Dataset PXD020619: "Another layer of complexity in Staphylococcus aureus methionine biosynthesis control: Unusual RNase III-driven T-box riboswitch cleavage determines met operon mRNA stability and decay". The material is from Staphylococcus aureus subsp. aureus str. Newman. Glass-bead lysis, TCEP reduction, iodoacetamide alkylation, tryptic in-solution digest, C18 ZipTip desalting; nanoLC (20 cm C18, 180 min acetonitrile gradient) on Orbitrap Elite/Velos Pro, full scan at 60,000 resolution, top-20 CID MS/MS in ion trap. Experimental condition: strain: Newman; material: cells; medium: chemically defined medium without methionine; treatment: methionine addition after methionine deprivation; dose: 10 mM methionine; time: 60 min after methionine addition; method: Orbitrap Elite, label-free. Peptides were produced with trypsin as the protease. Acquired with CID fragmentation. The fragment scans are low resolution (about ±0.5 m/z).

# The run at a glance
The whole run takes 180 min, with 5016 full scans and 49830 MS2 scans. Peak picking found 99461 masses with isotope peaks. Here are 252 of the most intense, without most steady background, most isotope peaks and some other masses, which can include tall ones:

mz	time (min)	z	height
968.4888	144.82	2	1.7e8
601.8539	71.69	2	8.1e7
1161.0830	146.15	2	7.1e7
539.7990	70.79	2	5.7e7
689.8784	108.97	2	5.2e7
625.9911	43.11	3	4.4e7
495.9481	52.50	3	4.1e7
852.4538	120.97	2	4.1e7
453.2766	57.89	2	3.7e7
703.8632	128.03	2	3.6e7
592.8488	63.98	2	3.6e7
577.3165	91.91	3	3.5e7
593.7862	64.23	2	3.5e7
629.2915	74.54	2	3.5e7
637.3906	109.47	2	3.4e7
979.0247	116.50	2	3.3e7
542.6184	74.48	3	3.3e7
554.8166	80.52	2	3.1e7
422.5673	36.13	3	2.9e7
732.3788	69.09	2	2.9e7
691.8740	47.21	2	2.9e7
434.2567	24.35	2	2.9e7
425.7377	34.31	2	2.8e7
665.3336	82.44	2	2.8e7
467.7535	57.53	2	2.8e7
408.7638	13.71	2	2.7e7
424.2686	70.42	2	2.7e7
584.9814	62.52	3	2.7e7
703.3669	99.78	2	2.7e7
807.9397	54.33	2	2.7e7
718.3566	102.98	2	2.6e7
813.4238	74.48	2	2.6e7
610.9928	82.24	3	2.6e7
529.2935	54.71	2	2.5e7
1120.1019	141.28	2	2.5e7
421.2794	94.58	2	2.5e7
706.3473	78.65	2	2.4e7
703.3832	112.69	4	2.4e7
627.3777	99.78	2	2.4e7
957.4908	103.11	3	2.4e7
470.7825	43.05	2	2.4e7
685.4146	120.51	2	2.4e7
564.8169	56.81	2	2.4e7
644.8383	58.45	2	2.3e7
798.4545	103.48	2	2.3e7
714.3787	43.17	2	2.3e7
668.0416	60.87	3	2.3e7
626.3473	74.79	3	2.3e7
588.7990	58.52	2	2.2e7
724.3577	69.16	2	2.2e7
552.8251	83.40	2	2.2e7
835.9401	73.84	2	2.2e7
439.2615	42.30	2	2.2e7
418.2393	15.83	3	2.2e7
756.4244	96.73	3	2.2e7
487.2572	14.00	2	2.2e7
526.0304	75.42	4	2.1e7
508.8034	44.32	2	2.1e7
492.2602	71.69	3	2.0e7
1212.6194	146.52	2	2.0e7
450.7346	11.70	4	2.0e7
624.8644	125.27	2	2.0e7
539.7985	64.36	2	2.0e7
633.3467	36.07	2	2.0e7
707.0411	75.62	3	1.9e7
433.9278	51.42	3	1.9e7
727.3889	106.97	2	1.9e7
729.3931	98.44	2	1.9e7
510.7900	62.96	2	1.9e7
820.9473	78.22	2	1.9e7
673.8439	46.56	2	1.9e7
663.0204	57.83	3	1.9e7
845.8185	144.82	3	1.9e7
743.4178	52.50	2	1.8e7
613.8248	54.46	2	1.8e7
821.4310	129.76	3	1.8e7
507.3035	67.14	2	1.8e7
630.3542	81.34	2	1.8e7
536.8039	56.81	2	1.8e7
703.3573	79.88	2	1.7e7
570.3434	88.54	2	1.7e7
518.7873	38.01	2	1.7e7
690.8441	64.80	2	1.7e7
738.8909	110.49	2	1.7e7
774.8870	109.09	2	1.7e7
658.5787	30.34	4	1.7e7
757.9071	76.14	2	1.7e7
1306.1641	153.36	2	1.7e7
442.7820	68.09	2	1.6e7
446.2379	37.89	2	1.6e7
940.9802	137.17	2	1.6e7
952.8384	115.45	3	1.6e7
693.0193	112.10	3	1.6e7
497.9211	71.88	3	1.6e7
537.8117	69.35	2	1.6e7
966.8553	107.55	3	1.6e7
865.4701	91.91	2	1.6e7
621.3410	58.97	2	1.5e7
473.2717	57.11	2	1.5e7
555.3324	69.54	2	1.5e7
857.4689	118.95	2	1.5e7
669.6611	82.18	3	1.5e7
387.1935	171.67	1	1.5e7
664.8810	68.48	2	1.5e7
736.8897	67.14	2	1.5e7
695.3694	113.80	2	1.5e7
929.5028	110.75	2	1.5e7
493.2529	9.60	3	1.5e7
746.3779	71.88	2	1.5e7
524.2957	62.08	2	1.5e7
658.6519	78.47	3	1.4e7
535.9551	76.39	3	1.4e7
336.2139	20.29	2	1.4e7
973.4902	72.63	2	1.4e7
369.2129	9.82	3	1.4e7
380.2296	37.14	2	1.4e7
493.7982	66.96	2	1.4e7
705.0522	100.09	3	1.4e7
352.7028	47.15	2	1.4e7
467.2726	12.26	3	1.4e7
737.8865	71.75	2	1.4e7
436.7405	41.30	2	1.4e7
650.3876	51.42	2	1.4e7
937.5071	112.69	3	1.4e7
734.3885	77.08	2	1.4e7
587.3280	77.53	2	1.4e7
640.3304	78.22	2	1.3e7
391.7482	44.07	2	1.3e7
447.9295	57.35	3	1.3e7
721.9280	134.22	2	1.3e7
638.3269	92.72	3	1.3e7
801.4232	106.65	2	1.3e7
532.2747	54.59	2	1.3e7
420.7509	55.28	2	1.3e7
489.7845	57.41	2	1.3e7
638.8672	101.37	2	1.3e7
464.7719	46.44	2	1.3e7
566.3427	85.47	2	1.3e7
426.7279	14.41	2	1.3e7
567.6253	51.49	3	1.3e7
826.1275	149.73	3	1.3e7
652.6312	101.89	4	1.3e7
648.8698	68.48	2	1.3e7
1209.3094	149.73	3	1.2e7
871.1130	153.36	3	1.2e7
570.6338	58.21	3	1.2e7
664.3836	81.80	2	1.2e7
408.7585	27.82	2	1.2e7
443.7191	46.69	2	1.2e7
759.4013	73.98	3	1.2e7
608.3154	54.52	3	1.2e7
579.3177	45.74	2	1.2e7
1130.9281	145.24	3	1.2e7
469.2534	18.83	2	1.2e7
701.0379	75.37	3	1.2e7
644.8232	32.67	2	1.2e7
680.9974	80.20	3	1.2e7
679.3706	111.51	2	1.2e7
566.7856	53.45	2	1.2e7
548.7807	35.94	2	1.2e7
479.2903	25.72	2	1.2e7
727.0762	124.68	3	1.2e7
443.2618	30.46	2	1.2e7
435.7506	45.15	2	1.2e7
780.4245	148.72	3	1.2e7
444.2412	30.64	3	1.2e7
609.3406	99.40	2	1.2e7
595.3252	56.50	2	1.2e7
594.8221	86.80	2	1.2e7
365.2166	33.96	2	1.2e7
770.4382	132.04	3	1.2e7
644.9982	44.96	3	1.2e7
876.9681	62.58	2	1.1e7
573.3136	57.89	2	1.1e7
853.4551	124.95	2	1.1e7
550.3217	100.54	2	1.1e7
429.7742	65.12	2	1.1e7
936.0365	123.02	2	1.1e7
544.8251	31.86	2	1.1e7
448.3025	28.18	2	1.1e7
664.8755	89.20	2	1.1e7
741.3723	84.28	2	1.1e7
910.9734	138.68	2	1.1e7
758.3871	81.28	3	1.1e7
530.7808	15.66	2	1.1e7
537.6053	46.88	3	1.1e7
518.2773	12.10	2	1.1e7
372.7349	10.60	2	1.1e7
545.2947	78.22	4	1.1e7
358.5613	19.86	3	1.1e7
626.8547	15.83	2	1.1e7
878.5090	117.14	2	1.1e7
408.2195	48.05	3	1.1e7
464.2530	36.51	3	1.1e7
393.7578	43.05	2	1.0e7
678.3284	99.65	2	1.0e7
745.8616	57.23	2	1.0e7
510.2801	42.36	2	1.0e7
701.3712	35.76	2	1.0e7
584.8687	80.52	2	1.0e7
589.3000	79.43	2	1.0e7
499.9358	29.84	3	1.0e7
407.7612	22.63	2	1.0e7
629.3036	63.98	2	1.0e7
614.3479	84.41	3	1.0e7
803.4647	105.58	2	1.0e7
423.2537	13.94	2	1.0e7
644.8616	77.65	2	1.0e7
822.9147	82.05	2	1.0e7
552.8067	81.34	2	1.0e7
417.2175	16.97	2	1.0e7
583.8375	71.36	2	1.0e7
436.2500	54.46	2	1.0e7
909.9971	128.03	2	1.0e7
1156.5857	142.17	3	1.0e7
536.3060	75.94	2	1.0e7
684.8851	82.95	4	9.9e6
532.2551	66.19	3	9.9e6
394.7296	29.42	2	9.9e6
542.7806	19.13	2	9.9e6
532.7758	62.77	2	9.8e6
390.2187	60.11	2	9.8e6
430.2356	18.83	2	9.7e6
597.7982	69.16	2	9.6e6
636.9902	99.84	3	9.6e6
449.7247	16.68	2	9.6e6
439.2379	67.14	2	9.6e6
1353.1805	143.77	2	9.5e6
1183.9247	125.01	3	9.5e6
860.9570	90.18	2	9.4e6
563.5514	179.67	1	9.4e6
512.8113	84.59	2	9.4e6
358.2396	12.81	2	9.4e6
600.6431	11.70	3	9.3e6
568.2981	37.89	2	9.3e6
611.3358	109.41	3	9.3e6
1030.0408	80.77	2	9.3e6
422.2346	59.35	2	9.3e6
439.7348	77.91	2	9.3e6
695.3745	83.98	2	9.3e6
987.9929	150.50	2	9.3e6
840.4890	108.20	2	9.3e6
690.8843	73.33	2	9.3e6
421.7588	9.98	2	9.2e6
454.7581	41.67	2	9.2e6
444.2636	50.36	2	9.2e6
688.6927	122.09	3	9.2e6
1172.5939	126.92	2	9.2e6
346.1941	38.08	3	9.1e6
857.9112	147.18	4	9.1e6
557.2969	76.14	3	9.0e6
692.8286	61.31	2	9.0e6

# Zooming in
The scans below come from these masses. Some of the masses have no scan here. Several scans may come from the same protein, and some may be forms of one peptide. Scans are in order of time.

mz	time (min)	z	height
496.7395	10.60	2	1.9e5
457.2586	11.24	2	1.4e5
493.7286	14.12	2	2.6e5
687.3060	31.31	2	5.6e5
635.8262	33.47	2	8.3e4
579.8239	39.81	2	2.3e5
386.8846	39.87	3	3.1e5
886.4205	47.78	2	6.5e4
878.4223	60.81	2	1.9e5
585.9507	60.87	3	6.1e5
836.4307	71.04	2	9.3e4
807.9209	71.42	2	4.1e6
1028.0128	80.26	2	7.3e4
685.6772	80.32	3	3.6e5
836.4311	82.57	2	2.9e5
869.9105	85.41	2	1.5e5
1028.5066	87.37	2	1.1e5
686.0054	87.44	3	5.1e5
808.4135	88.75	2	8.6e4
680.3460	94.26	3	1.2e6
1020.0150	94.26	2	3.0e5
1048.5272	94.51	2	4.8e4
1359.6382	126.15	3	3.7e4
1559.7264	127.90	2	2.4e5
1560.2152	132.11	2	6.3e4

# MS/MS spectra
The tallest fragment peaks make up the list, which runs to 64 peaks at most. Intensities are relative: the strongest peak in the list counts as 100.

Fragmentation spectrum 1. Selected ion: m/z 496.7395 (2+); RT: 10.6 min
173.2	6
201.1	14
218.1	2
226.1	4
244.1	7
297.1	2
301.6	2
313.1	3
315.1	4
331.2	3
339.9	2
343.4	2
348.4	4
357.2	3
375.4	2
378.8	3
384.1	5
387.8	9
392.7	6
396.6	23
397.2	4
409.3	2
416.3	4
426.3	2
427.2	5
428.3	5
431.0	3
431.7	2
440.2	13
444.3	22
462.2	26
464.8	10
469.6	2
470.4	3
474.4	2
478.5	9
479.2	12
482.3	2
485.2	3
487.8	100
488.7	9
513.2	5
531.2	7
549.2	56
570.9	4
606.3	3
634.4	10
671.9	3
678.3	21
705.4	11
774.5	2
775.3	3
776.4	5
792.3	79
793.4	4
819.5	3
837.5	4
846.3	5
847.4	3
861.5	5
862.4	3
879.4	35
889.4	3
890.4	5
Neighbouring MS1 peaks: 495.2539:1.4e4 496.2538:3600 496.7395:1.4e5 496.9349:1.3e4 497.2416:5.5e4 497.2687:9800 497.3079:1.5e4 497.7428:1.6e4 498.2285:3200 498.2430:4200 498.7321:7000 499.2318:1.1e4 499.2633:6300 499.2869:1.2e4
What each peak is: a2 (173.2); b2 (201.1); y2 (218.1); b3-H2O (297.1); b3 (315.1); y7-H2O^2 (387.8); y7^2 (396.6); b4-NH3 (427.2); y8^2 (440.2); b4 (444.3); y4 (462.2); p-H2O^2 (487.8); b5-H2O (513.2); y5 (549.2); y6 (678.3); y7 (792.3); y7 13C (793.4); b8 (846.3); b8 13C (847.4); y8 (879.4)
Match: ISNESPM[Oxidation]AK - 99%

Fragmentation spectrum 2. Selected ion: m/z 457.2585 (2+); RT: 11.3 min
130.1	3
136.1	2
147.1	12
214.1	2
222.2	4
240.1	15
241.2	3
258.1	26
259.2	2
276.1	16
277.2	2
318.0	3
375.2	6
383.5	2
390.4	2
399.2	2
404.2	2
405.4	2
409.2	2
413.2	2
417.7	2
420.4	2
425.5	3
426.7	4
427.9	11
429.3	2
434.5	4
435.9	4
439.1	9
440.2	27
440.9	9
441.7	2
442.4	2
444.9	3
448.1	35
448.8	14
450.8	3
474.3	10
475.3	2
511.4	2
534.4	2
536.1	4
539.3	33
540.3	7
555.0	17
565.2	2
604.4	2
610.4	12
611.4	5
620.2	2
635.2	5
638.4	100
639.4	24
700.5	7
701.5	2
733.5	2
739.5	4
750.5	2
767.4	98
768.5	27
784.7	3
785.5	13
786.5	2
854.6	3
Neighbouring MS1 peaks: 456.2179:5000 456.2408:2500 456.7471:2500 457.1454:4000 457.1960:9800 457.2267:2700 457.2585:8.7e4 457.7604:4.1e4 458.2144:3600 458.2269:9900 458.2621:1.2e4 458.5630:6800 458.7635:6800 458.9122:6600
What each peak is: y1-NH3 (130.1); y1 (147.1); y2-H2O (258.1); y2 (276.1); y3 (375.2); b3 (440.2); p-H2O^2 (448.1); y4 (474.3); y4 13C (475.3); b4 (539.3); b4 13C (540.3); a5 (610.4); b5 (638.4); b5 13C (639.4); y6 (700.5); y6 13C (701.5); a6 (739.5); b6 (767.4); b6 13C (768.5)
Match: [Carbamidomethyl]-RPEVVEK - 85%

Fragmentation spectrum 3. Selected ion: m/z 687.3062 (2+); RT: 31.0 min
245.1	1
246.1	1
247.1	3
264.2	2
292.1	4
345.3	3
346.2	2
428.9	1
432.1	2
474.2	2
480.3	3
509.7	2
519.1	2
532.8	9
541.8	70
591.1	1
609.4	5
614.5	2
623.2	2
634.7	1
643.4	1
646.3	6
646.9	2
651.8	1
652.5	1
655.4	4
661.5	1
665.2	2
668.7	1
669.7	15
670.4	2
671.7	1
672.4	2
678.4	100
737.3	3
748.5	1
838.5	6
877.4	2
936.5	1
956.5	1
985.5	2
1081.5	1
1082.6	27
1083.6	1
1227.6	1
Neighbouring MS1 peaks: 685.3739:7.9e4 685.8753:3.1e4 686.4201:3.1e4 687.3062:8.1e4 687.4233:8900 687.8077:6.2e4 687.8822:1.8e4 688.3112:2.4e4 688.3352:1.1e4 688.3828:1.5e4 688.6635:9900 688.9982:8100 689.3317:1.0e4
What each peak is: a2 (264.2); b2 (292.1); y4 (480.3); b4-NH3 (519.1); y9-H2O^2 (532.8); y9^2 (541.8); p-H2O^2 (678.4); y7 (838.5); y9 (1082.6); y9 13C (1083.6)
Match: QYPM[Oxidation]TQEGFEK - 99%

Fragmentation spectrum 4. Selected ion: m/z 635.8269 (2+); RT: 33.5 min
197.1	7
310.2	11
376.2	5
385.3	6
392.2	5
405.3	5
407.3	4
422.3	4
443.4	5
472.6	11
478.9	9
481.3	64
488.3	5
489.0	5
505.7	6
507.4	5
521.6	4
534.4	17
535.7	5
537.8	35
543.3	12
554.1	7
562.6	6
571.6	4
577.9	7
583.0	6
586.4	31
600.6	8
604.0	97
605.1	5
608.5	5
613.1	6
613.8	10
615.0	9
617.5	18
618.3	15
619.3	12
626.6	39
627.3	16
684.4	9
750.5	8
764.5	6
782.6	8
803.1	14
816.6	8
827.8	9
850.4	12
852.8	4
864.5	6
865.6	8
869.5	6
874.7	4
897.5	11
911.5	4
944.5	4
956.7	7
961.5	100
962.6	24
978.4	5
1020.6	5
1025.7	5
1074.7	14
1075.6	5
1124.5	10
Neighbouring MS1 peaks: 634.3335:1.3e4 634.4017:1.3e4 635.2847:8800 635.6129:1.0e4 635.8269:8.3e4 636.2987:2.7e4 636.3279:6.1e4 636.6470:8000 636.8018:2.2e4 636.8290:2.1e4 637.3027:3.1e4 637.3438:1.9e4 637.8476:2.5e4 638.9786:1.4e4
What each peak is: b2 (197.1); b3 (310.2); b4 (407.3); y9^2 (481.3); y4 (507.4); y10^2 (537.8); y11^2 (586.4); b7-H2O (617.5); p-H2O^2 (626.6); y7 (750.5); b8 (764.5); y8 (864.5); b9 (911.5); y9-NH3 (944.5); y9 (961.5); y9 13C (962.6); b10 (1025.7); y10 (1074.7); y10 13C (1075.6); b11 (1124.5)
Match: VPLPNGGEM[Oxidation]NVK - 99%

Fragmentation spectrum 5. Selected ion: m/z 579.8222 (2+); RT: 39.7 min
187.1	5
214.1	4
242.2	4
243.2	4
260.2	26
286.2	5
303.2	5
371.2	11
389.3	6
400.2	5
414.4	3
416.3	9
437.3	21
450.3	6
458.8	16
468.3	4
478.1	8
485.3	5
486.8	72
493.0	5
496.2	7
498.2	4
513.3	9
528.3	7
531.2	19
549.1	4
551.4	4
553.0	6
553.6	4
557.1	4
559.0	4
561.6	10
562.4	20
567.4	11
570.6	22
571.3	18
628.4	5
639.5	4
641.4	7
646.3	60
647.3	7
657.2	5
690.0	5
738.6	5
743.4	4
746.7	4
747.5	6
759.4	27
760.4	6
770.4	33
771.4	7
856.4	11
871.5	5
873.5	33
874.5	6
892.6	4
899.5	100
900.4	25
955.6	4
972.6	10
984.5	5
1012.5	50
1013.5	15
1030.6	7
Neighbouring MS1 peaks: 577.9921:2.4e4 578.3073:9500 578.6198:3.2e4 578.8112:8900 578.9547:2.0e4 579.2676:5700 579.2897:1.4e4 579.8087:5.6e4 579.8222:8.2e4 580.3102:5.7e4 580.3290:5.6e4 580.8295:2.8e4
What each peak is: y2-H2O (242.2); y2 (260.2); a3 or y3-H2O (371.2); y3 (389.3); y7^2 (458.8); b4 (528.3); p-H2O^2 (570.6); b5 (641.4); y6-NH3 (743.4); b6 (770.4); b6 13C (771.4); b7 (899.5); b7 13C (900.4); a8 (984.5); b8 (1012.5); b8 13C (1013.5)
Match: LERELEELK - 99%

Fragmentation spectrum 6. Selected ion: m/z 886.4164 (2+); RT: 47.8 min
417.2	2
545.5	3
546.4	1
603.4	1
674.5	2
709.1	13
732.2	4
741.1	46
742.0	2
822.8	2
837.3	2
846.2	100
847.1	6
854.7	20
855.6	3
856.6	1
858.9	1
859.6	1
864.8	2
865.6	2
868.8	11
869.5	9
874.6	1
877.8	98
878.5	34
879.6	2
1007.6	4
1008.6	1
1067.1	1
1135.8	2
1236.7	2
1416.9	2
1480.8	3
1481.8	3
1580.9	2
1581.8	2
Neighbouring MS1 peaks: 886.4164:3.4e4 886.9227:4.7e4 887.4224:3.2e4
Compared with scan 3, the neutral mass is about 398.22 Da heavier. Shifted by that mass, divided by the ion's charge: scan 3's y4 to 878.5 (y7 here), y7 to 1236.7 (y10 here), y9 to 1480.8 (y12 here), y9^2 to 741.1 (y12^2 here).
What each peak is: y3 (417.2); y4 (545.5); y4 13C (546.4); y5 (674.5); y12^2 (741.1); y13^2 (822.8); p-H2O^2 (877.8); y7 (878.5); y7 13C (879.6); y8 (1007.6); y8 13C (1008.6); y10 (1236.7); y12 (1480.8); y12 13C (1481.8)
Match: QYPM[Oxidation]TQEGFEKLER - 99%

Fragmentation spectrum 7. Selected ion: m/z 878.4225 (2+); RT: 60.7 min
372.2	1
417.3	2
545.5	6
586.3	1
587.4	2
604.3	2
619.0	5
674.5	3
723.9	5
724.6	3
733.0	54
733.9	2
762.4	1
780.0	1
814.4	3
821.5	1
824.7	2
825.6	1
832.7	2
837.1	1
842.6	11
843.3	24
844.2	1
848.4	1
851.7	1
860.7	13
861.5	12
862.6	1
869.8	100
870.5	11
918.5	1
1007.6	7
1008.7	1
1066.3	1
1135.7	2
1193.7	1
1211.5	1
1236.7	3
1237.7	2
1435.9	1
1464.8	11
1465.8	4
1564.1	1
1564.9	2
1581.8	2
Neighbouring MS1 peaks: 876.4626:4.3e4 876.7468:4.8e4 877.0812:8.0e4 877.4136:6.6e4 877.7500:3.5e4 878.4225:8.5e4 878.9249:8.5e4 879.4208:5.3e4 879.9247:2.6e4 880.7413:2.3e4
Against scan 6, the neutral mass is about 15.99 Da lighter. Shared peaks include that scan's y3, y4, y5, y8 and y10. Moved by the same mass, divided by the ion's charge: that scan's y12 to 1464.8, y12^2 to 733.0, y13^2 to 814.4.
What each peak is: y3 (417.3); y4 (545.5); b5-NH3 (604.3); y10^2 (619.0); y5 (674.5); y12-H2O^2 (723.9); y12^2 (733.0); y13^2 (814.4); y6 (821.5); p-H2O^2 (869.8); y8 (1007.6); y8 13C (1008.7); y9 (1135.7); b10 (1211.5); y10 (1236.7); y10 13C (1237.7); y12 (1464.8); y12 13C (1465.8); b13-NH3 (1564.9); b13 (1581.8)
Match: QYPMTQEGFEKLER - 99%

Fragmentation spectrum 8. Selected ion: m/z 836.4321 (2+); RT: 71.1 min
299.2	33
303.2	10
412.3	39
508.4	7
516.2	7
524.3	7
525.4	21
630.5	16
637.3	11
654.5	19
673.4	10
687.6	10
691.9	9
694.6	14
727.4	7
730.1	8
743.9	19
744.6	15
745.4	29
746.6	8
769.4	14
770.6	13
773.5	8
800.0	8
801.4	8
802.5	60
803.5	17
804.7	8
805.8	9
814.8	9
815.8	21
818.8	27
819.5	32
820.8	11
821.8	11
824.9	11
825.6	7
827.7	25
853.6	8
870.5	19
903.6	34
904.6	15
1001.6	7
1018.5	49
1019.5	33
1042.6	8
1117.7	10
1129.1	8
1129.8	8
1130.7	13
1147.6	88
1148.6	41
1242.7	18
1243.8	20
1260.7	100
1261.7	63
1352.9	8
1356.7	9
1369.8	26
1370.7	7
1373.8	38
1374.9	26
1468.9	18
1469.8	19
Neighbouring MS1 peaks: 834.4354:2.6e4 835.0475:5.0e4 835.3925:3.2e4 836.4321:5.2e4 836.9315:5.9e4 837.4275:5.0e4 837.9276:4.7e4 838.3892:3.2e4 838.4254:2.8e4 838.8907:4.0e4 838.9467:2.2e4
What each peak is: no assignments
Match: no reliable match

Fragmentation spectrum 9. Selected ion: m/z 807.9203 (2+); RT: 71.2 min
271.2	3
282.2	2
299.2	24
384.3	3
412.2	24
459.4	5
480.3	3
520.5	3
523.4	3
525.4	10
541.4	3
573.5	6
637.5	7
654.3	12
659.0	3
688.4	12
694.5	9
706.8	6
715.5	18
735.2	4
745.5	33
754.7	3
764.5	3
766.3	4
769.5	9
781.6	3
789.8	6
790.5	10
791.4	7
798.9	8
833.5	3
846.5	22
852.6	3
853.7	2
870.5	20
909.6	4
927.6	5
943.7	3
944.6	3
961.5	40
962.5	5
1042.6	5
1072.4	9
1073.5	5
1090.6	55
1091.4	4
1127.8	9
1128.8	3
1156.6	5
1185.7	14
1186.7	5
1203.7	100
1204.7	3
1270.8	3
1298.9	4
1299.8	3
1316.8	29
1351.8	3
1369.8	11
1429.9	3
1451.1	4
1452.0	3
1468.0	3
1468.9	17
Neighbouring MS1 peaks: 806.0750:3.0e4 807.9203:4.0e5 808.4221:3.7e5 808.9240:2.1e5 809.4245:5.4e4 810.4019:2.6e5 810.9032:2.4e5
What each peak is: a3 (271.2); b3-NH3 (282.2); b3 (299.2); a4 (384.3); b4 (412.2); y4 (459.4); b5 (525.4); y5 (573.5); b6-NH3 (637.5); b6 (654.3); y12^2 (659.0); y6 (688.4); y13^2 (715.5); y7 (745.5); b7 (769.5); p-H2O^2 (798.9); y8 (846.5); b8-H2O (852.6); b8 (870.5); b9-H2O (909.6); b9 (927.6); y9 (961.5); y9 13C (962.5); b10 (1042.6); y10 (1090.6); y10 13C (1091.4); b11 (1156.6); y11-H2O (1185.7); y11-H2O 13C (1186.7); y11 (1203.7); y11 13C (1204.7); b12 (1270.8); y12 (1316.8); b13-H2O (1351.8); b13 (1369.8); y13 (1429.9); b14 (1468.9)
Match: NALIIEDTGDNNVVK - 99%

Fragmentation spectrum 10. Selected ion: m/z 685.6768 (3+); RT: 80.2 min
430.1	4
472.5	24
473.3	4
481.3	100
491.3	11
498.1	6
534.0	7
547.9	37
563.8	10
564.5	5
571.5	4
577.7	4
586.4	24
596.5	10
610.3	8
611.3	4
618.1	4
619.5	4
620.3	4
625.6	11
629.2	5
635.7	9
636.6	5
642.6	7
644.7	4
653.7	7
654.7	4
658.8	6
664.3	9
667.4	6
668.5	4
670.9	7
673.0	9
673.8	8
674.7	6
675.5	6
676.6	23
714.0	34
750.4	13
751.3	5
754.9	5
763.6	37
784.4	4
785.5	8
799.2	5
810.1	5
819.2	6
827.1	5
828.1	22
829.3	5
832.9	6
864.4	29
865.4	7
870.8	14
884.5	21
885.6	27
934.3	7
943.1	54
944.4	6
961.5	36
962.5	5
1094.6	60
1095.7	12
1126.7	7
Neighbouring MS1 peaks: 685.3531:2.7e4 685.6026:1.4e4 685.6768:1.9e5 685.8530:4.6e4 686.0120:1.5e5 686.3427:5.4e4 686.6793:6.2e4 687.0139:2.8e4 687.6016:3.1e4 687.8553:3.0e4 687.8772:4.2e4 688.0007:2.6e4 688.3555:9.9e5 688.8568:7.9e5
Against scan 4, the neutral mass is about 784.37 Da heavier. Recurring here: that scan's y7, y8, y9, y9^2 and y11^2. Shifted by that mass: that scan's b3 to 1094.6 (b10 here).
What each peak is: y9-H2O^2 (472.5); y9^2 (481.3); b9^2 (491.3); b10^2 (547.9); y11^2 (586.4); b11^2 (596.5); y12^2 (635.7); b13-H2O^2 (673.0); y13^2 (714.0); y7 (750.4); y7 13C (751.3); y14^2 (763.6); b7 (785.5); y15^2 (828.1); y8 (864.4); y8 13C (865.4); b8 (884.5); y16^2 (885.6); y17^2 (943.1); y9 (961.5); y9 13C (962.5); b10 (1094.6); b10 13C (1095.7)
Match: GLDDEVRVPLPNGGEM[Oxidation]NVK - 99%

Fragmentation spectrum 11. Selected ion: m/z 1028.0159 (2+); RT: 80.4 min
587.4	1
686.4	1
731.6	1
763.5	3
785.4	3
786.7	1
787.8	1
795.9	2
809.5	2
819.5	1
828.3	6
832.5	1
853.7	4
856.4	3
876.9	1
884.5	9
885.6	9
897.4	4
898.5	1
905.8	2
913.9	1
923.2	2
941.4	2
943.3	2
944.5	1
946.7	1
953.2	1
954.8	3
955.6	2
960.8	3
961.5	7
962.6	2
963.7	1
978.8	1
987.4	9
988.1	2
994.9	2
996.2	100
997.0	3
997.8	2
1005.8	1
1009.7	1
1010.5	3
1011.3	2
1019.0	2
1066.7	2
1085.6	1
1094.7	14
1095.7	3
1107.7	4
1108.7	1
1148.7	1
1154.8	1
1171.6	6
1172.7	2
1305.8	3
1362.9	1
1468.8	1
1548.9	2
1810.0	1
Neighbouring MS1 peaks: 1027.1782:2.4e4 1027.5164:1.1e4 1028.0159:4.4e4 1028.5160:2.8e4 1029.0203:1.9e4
The same neutral mass as scan 10, at another charge and at about the same time. Recurring here: that scan's b7, b8, b10, y9, y14^2 and y15^2.
What each peak is: y14^2 (763.5); b7 (785.4); y15^2 (828.3); a8 (856.4); b8 (884.5); y9 (961.5); y9 13C (962.6); a10 (1066.7); b10 (1094.7); b10 13C (1095.7); y11 (1171.6); y11 13C (1172.7); b12 (1305.8); b15 (1548.9)
Match: GLDDEVRVPLPNGGEM[Oxidation]NVK - 99%

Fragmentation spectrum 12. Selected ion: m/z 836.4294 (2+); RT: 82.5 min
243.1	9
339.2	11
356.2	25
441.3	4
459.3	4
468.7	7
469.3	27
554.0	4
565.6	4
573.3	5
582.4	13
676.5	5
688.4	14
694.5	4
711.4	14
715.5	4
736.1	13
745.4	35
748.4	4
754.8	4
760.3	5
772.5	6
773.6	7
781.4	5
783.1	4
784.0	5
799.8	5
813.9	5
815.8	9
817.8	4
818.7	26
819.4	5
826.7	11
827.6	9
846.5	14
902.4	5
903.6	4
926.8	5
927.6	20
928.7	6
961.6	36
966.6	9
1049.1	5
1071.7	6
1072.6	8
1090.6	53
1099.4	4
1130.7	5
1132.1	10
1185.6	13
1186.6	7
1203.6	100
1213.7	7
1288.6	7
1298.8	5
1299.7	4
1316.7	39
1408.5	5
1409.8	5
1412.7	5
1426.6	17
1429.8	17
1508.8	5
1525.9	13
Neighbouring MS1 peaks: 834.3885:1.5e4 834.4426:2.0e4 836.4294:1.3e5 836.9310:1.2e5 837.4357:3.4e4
Against scan 9, the neutral mass is about 57.02 Da heavier. Recurring here: scan 9's y7, y8, y9, y10, y11, y12, y13 and y13^2. Shifted by that mass: scan 9's b3 to 356.2, b4 to 469.3, b5 to 582.4, b6 to 711.4, b8 to 927.6.
What each peak is: b2 (243.1); b3-NH3 (339.2); b3 (356.2); y4 (459.3); b4 (469.3); y5 (573.3); b5 (582.4); y6 (688.4); b6-NH3 (694.5); b6 (711.4); y13^2 (715.5); y7 (745.4); y8 (846.5); b8 (927.6); b8 13C (928.7); y9 (961.6); b9-H2O (966.6); y10 (1090.6); y11-H2O or a11 (1185.6); y11 (1203.6); b11 (1213.7); y12-H2O (1298.8); y12 (1316.7); b13-NH3 (1409.8); y13-NH3 (1412.7); b13 (1426.6); y13 (1429.8); b14-NH3 (1508.8); b14 (1525.9)
Match: [Carbamidomethyl]-NALIIEDTGDNNVVK - 70%

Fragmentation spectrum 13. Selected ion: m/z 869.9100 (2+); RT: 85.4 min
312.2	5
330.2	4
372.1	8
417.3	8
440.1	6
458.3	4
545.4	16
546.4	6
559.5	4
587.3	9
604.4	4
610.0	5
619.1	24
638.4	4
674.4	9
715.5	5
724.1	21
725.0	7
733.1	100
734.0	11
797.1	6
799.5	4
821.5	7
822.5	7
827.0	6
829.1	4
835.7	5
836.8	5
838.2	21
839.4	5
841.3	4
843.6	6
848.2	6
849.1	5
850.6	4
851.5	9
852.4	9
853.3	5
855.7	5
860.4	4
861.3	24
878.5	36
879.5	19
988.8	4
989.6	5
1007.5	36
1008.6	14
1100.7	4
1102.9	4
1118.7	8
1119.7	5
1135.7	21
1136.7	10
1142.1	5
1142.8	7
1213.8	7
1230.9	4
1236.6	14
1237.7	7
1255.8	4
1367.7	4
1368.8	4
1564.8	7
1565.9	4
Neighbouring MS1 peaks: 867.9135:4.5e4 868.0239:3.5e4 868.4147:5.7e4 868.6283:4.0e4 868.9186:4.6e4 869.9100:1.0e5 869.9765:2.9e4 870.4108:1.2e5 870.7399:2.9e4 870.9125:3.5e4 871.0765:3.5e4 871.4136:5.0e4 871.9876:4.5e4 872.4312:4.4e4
Compared with scan 7, this peptide measures about 17.03 Da lighter. The peaks in common include scan 7's y4, y5, y6, y8, y9, y10, y10^2 and y12^2. Moved by the same mass: that scan's b13 to 1564.8.
What each peak is: b3 (372.1); y3 (417.3); y4 (545.4); y4 13C (546.4); b5-NH3 (587.3); b5 (604.4); y10^2 (619.1); y5 (674.4); y12-H2O^2 (724.1); y12^2 (733.1); y6 (821.5); y7 (878.5); y7 13C (879.5); y8-H2O (989.6); y8 (1007.5); y8 13C (1008.6); y9-NH3 (1118.7); y9-NH3 13C (1119.7); y9 (1135.7); y9 13C (1136.7); y10 (1236.6); y10 13C (1237.7); y11 (1367.7); y11 13C (1368.8); b13 (1564.8); b13 13C (1565.9)
Match: [Gln->pyro-Glu]-QYPMTQEGFEKLER - 99%

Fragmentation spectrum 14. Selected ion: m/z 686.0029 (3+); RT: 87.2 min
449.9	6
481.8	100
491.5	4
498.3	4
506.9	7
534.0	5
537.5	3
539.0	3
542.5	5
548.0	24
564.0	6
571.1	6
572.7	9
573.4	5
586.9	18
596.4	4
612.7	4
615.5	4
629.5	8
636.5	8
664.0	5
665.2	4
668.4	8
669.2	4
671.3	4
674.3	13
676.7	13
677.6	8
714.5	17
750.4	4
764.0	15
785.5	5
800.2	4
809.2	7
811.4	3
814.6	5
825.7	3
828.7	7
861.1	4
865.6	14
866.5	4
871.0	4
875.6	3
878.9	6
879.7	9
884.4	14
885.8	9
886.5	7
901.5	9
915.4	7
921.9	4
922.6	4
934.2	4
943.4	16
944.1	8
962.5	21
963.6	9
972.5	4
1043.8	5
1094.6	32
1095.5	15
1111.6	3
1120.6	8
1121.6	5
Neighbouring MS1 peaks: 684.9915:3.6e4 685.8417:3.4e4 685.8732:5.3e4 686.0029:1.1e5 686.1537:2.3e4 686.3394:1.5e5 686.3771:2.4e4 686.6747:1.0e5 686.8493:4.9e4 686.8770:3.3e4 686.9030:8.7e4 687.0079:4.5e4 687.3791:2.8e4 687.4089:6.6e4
Against scan 11, the neutral mass is about 0.97 Da heavier. Recurring here: that scan's b7, b8, b10 and y14^2.
What each peak is: y9^2 (481.8); b10^2 (548.0); y11^2 (586.9); b11^2 (596.4); y13^2 (714.5); y7 (750.4); y14^2 (764.0); b7 (785.5); y8 (865.6); b8 (884.4); y16^2 (885.8); y17^2 (943.4); y9 (962.5); y9 13C (963.6); b10 (1094.6); b10 13C (1095.5)
Match: GLDDEVRVPLPN[Deamidated]GGEM[Oxidation]NVK - 95%

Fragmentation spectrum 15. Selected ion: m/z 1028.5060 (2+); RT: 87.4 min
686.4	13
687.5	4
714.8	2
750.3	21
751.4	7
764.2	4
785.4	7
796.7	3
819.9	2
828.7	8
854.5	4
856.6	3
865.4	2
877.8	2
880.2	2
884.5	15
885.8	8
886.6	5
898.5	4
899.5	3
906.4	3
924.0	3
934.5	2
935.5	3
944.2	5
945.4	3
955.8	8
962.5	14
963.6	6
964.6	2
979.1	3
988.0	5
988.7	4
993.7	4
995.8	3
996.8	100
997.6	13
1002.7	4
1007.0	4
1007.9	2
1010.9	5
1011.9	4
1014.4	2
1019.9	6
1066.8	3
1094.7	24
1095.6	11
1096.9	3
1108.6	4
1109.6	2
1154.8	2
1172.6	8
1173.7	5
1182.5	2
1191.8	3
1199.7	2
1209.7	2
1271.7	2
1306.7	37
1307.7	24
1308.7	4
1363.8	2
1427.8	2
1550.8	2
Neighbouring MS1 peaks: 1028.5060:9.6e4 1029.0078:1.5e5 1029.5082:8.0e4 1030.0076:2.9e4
The same neutral mass as scan 14, at another charge and at about the same time. Recurring here: that scan's b7, b8, b10, y7, y8 and y9.
What each peak is: y7 (750.3); y7 13C (751.4); b7 (785.4); a8 (856.6); y8 (865.4); b8 (884.5); y9 (962.5); b10 (1094.7); b10 13C (1095.6); y11 (1172.6); b11 (1191.8); y12 (1271.7); b12 (1306.7); b12 13C (1307.7); b13 (1363.8)
Match: GLDDEVRVPLPN[Deamidated]GGEM[Oxidation]NVK - 98%

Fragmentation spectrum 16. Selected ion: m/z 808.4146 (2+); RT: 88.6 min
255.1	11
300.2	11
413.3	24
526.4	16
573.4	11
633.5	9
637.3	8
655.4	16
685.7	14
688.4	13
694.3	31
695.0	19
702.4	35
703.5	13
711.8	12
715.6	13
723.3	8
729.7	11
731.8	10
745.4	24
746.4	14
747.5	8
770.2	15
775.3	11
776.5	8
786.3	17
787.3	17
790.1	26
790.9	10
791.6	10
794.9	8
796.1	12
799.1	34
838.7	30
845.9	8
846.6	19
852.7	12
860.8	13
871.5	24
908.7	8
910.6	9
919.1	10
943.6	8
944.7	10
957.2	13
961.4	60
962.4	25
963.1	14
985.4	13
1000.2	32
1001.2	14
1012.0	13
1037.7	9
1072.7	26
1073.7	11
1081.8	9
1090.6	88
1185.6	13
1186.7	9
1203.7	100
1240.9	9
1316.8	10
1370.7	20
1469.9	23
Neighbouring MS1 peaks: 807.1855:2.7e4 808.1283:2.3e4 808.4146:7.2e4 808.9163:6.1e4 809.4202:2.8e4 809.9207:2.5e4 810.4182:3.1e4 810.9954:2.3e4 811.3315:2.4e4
Compared with scan 9, the neutral mass is about 0.99 Da heavier. Recurring here: scan 9's y6, y7, y8, y9, y10, y11, y12 and y13^2.
What each peak is: b3 (300.2); b4 (413.3); b5 (526.4); y5 (573.4); b6 (655.4); y6 (688.4); y13^2 (715.6); y7 (745.4); y7 13C (746.4); p-H2O^2 (799.1); y8 (846.6); b8 (871.5); b9-H2O (910.6); y9 (961.4); y9 13C (962.4); y10 (1090.6); y11-H2O (1185.6); y11 (1203.7); y12 (1316.8); b13 (1370.7); b14 (1469.9)
Match: N[Deamidated]ALIIEDTGDNNVVK - 98%

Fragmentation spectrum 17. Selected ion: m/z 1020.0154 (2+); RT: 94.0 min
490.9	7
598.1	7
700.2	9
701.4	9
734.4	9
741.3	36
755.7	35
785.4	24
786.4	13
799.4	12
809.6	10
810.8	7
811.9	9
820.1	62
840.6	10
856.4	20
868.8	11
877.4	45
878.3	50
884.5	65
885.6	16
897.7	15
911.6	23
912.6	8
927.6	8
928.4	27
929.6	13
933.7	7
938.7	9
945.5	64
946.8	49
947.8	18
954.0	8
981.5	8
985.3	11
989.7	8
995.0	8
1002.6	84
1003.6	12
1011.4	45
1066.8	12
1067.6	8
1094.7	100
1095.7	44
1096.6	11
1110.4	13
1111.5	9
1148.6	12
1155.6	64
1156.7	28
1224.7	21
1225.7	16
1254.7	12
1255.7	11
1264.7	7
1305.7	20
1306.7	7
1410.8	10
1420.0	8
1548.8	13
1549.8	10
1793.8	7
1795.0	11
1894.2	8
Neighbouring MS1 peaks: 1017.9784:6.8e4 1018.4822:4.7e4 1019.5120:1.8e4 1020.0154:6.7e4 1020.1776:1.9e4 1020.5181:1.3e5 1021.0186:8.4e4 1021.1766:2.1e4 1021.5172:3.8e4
Compared with scan 10, the neutral mass is about 15.99 Da lighter. Shared peaks include that scan's b7, b8 and b10. Moved by the same mass, divided by the ion's charge: scan 10's y7 to 734.4, y9 to 945.5, y14^2 to 755.7, y15^2 to 820.1, y16^2 to 877.4.
What each peak is: y7 (734.4); y14^2 (755.7); b7 (785.4); b7 13C (786.4); y15^2 (820.1); b16^2 (840.6); a8 (856.4); y16^2 (877.4); b8 (884.5); b8 13C (885.6); y9-H2O (927.6); y9-NH3 (928.4); y9-NH3 13C (929.6); y9 (945.5); b9 (981.5); p-H2O^2 (1011.4); b10 (1094.7); b10 13C (1095.7); y11 (1155.6); y11 13C (1156.7); y12 (1254.7); y12 13C (1255.7); b12 (1305.7); b12 13C (1306.7); y13 (1410.8); b15 (1548.8); b15 13C (1549.8); b17 (1793.8)
Match: GLDDEVRVPLPNGGEMNVK - 99%

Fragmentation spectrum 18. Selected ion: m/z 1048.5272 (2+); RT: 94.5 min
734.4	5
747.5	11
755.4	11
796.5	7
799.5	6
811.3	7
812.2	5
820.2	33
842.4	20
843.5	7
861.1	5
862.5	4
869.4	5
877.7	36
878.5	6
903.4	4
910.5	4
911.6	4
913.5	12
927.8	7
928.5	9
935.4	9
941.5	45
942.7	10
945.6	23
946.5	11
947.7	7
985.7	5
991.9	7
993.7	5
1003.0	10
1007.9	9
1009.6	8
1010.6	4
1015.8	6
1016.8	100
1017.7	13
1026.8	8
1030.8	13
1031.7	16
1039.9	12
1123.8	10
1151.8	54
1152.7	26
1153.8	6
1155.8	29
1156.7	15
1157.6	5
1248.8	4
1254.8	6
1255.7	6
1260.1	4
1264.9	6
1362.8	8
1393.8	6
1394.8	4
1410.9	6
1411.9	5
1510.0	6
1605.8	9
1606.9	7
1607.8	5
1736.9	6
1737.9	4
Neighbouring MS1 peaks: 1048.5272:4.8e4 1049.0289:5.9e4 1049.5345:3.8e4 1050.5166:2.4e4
Relative to scan 17, the neutral mass is about 57.02 Da heavier. Shared peaks include that scan's y7, y9, y11, y12, y13, y15^2 and y16^2. Moved by the same mass: scan 17's b7 to 842.4, b8 to 941.5, b10 to 1151.8, b12 to 1362.8, b15 to 1605.8.
What each peak is: y7 (734.4); y15^2 (820.2); b7 (842.4); b7 13C (843.5); y16^2 (877.7); a8 (913.5); y9-NH3 (928.5); y17^2 (935.4); b8 (941.5); b8 13C (942.7); y9 (945.6); y9 13C (946.5); p-H2O^2 (1039.9); a10 (1123.8); b10 (1151.8); b10 13C (1152.7); y11 (1155.8); y11 13C (1156.7); b11 (1248.8); y12 (1254.8); y12 13C (1255.7); b12 (1362.8); y13-NH3 (1393.8); y13-NH3 13C (1394.8); y13 (1410.9); y13 13C (1411.9); y14 (1510.0); b15 (1605.8); b15 13C (1606.9)
Match: [Carbamidomethyl]-GLDDEVRVPLPNGGEMNVK - 65%; else GLD[Carbamidomethyl]DEVRVPLPNGGEMNVK - 5%
Same sequence; the site is what is uncertain.

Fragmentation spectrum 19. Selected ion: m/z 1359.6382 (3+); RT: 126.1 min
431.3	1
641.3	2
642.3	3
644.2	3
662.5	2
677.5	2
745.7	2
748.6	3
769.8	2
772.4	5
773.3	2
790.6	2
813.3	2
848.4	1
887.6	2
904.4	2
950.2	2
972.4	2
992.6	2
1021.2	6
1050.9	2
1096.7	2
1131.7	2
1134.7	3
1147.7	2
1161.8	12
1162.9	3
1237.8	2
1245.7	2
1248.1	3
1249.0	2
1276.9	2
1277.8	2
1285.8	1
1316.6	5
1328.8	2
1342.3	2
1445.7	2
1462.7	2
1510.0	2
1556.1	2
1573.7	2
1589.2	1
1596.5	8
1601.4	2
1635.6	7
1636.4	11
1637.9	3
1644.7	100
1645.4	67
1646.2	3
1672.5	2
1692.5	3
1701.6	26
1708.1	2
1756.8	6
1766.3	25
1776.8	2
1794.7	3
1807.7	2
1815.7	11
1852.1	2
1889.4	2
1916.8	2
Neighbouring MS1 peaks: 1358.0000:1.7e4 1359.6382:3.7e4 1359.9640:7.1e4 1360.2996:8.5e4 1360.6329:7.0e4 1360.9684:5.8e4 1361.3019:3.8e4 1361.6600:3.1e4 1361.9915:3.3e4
What each peak is: y6-H2O (644.2); b6 (677.5); b7-H2O (772.4); b7-H2O 13C (773.3); b8 (887.6); y19^2 (992.6); y20^2 (1021.2); y11 (1161.8); y11 13C (1162.9); y25^2 (1316.6); y31^2 (1644.7)
Match: TVTFVELPGDEEESYQIVGSAESDAFN[Deamidated]GKISNESPMAK - 65%; else TVTFVELPGDEEESYQIVGSAESDAFNGKISN[Deamidated]ESPMAK - 10%
Same sequence; the site is what is uncertain.

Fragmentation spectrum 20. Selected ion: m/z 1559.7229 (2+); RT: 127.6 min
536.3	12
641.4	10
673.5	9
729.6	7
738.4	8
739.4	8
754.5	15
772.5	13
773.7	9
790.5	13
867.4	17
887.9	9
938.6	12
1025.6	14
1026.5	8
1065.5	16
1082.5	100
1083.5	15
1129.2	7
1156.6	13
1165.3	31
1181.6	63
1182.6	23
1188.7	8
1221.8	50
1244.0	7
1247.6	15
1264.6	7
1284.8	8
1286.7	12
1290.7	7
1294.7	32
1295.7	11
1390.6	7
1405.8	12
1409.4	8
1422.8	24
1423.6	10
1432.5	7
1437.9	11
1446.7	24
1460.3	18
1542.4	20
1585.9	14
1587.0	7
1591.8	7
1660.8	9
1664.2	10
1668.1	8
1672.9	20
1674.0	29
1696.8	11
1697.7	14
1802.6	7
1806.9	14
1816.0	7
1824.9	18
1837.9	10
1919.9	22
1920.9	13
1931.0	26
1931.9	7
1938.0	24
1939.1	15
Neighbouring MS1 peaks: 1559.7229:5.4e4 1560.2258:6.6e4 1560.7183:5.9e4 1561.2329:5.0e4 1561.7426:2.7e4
What each peak is: y5 (536.3); y7 (738.4); b7-H2O (772.5); b7-H2O 13C (773.7); b7 (790.5); y8 (867.4); y9 (938.6); y10 (1025.6); y10 13C (1026.5); y11-NH3 (1065.5); y11 (1082.5); y11 13C (1083.5); y22^2 (1165.3); y12 (1181.6); y12 13C (1182.6); b11 (1188.7); y23^2 (1221.8); y13 (1294.7); y13 13C (1295.7); y14-NH3 (1405.8); y26^2 (1409.4); y14 (1422.8); y14 13C (1423.6); b13 (1446.7); y15 (1585.9); y15 13C (1587.0); y16 (1672.9); b15 (1696.8); b15 13C (1697.7); b16-H2O (1806.9); b16 (1824.9); b17-H2O (1919.9); b17-H2O 13C (1920.9); y18 (1931.0); y18 13C (1931.9); b17 (1938.0); b17 13C (1939.1)
Match: TVTFVELPGDEEESYQIVGSAESDAFNGK - 99%

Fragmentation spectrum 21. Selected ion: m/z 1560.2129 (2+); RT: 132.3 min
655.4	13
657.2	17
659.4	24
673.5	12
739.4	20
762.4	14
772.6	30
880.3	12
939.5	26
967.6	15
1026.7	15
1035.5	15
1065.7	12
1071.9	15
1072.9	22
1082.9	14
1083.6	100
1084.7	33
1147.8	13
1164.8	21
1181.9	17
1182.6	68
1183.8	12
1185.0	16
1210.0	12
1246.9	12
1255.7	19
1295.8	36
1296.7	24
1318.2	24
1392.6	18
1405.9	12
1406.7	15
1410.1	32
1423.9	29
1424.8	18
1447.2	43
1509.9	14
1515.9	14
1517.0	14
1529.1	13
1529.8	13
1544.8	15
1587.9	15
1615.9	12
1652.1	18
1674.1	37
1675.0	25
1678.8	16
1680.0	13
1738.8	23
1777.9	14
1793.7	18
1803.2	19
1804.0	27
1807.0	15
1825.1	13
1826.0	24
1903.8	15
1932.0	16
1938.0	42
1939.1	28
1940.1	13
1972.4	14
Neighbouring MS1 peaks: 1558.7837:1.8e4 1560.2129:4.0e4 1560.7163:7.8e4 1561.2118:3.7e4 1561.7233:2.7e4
What each peak is: b6-H2O (659.4); y7 (739.4); a7 (762.4); b7-H2O (772.6); y9 (939.5); y10 (1026.7); y11-H2O (1065.7); y11 (1083.6); y11 13C (1084.7); y12 (1182.6); y12 13C (1183.8); y13 (1295.8); y13 13C (1296.7); y14-NH3 (1406.7); y26^2 (1410.1); y14 (1423.9); y14 13C (1424.8); y28^2 (1509.9); b14-H2O (1515.9); b14-H2O 13C (1517.0); y16 (1674.1); y16 13C (1675.0); b15-H2O (1678.8); b15-H2O 13C (1680.0); b16-H2O (1807.0); b16 (1825.1); y18 (1932.0); b17 (1938.0); b17 13C (1939.1)
Match: TVTFVELPGDEEESYQIVGSAESDAFN[Deamidated]GK - 55%

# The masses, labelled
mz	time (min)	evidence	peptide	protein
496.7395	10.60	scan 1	ISNESPM[Oxidation]AK	greA
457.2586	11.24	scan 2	[Carbamidomethyl]-RPEVVEK	greA
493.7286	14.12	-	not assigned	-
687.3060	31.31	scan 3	QYPM[Oxidation]TQEGFEK	greA
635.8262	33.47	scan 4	VPLPNGGEM[Oxidation]NVK	greA
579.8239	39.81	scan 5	LERELEELK	greA
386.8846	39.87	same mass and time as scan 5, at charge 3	LERELEELK	greA
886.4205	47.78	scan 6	QYPM[Oxidation]TQEGFEKLER	greA
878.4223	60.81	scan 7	QYPMTQEGFEKLER	greA
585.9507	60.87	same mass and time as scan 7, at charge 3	QYPMTQEGFEKLER	greA
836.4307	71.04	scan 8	not assigned	-
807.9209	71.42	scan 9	NALIIEDTGDNNVVK	greA
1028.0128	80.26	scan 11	GLDDEVRVPLPNGGEM[Oxidation]NVK	greA
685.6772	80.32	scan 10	GLDDEVRVPLPNGGEM[Oxidation]NVK	greA
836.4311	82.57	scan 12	[Carbamidomethyl]-NALIIEDTGDNNVVK (uncertain)	greA, if the peptide is right
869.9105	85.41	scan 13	[Gln->pyro-Glu]-QYPMTQEGFEKLER	greA
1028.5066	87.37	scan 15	GLDDEVRVPLPN[Deamidated]GGEM[Oxidation]NVK	greA
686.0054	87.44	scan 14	GLDDEVRVPLPN[Deamidated]GGEM[Oxidation]NVK	greA
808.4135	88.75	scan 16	N[Deamidated]ALIIEDTGDNNVVK	greA
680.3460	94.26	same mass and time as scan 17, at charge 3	GLDDEVRVPLPNGGEMNVK	greA
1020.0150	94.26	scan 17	GLDDEVRVPLPNGGEMNVK	greA
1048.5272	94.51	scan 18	[Carbamidomethyl]-GLDDEVRVPLPNGGEMNVK (uncertain)	greA, if the peptide is right
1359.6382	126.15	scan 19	TVTFVELPGDEEESYQIVGSAESDAFN[Deamidated]GKISNESPMAK (uncertain)	greA, if the peptide is right
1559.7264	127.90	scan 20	TVTFVELPGDEEESYQIVGSAESDAFNGK	greA
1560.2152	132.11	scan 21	TVTFVELPGDEEESYQIVGSAESDAFN[Deamidated]GK (uncertain)	greA, if the peptide is right

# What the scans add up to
- Scans 1, 2, 3, 4, 5, 6, 7, 9, 10, 11, 13, 14, 15, 16, 17 and 20: 9 peptides of Transcription elongation factor GreA (greA, A6QHF1). These scans cover residues 6-25, 29-35, 74-88, 92-129 and 135-153 of its 158 residues. Scans 12, 18, 19 and 21 may belong here too.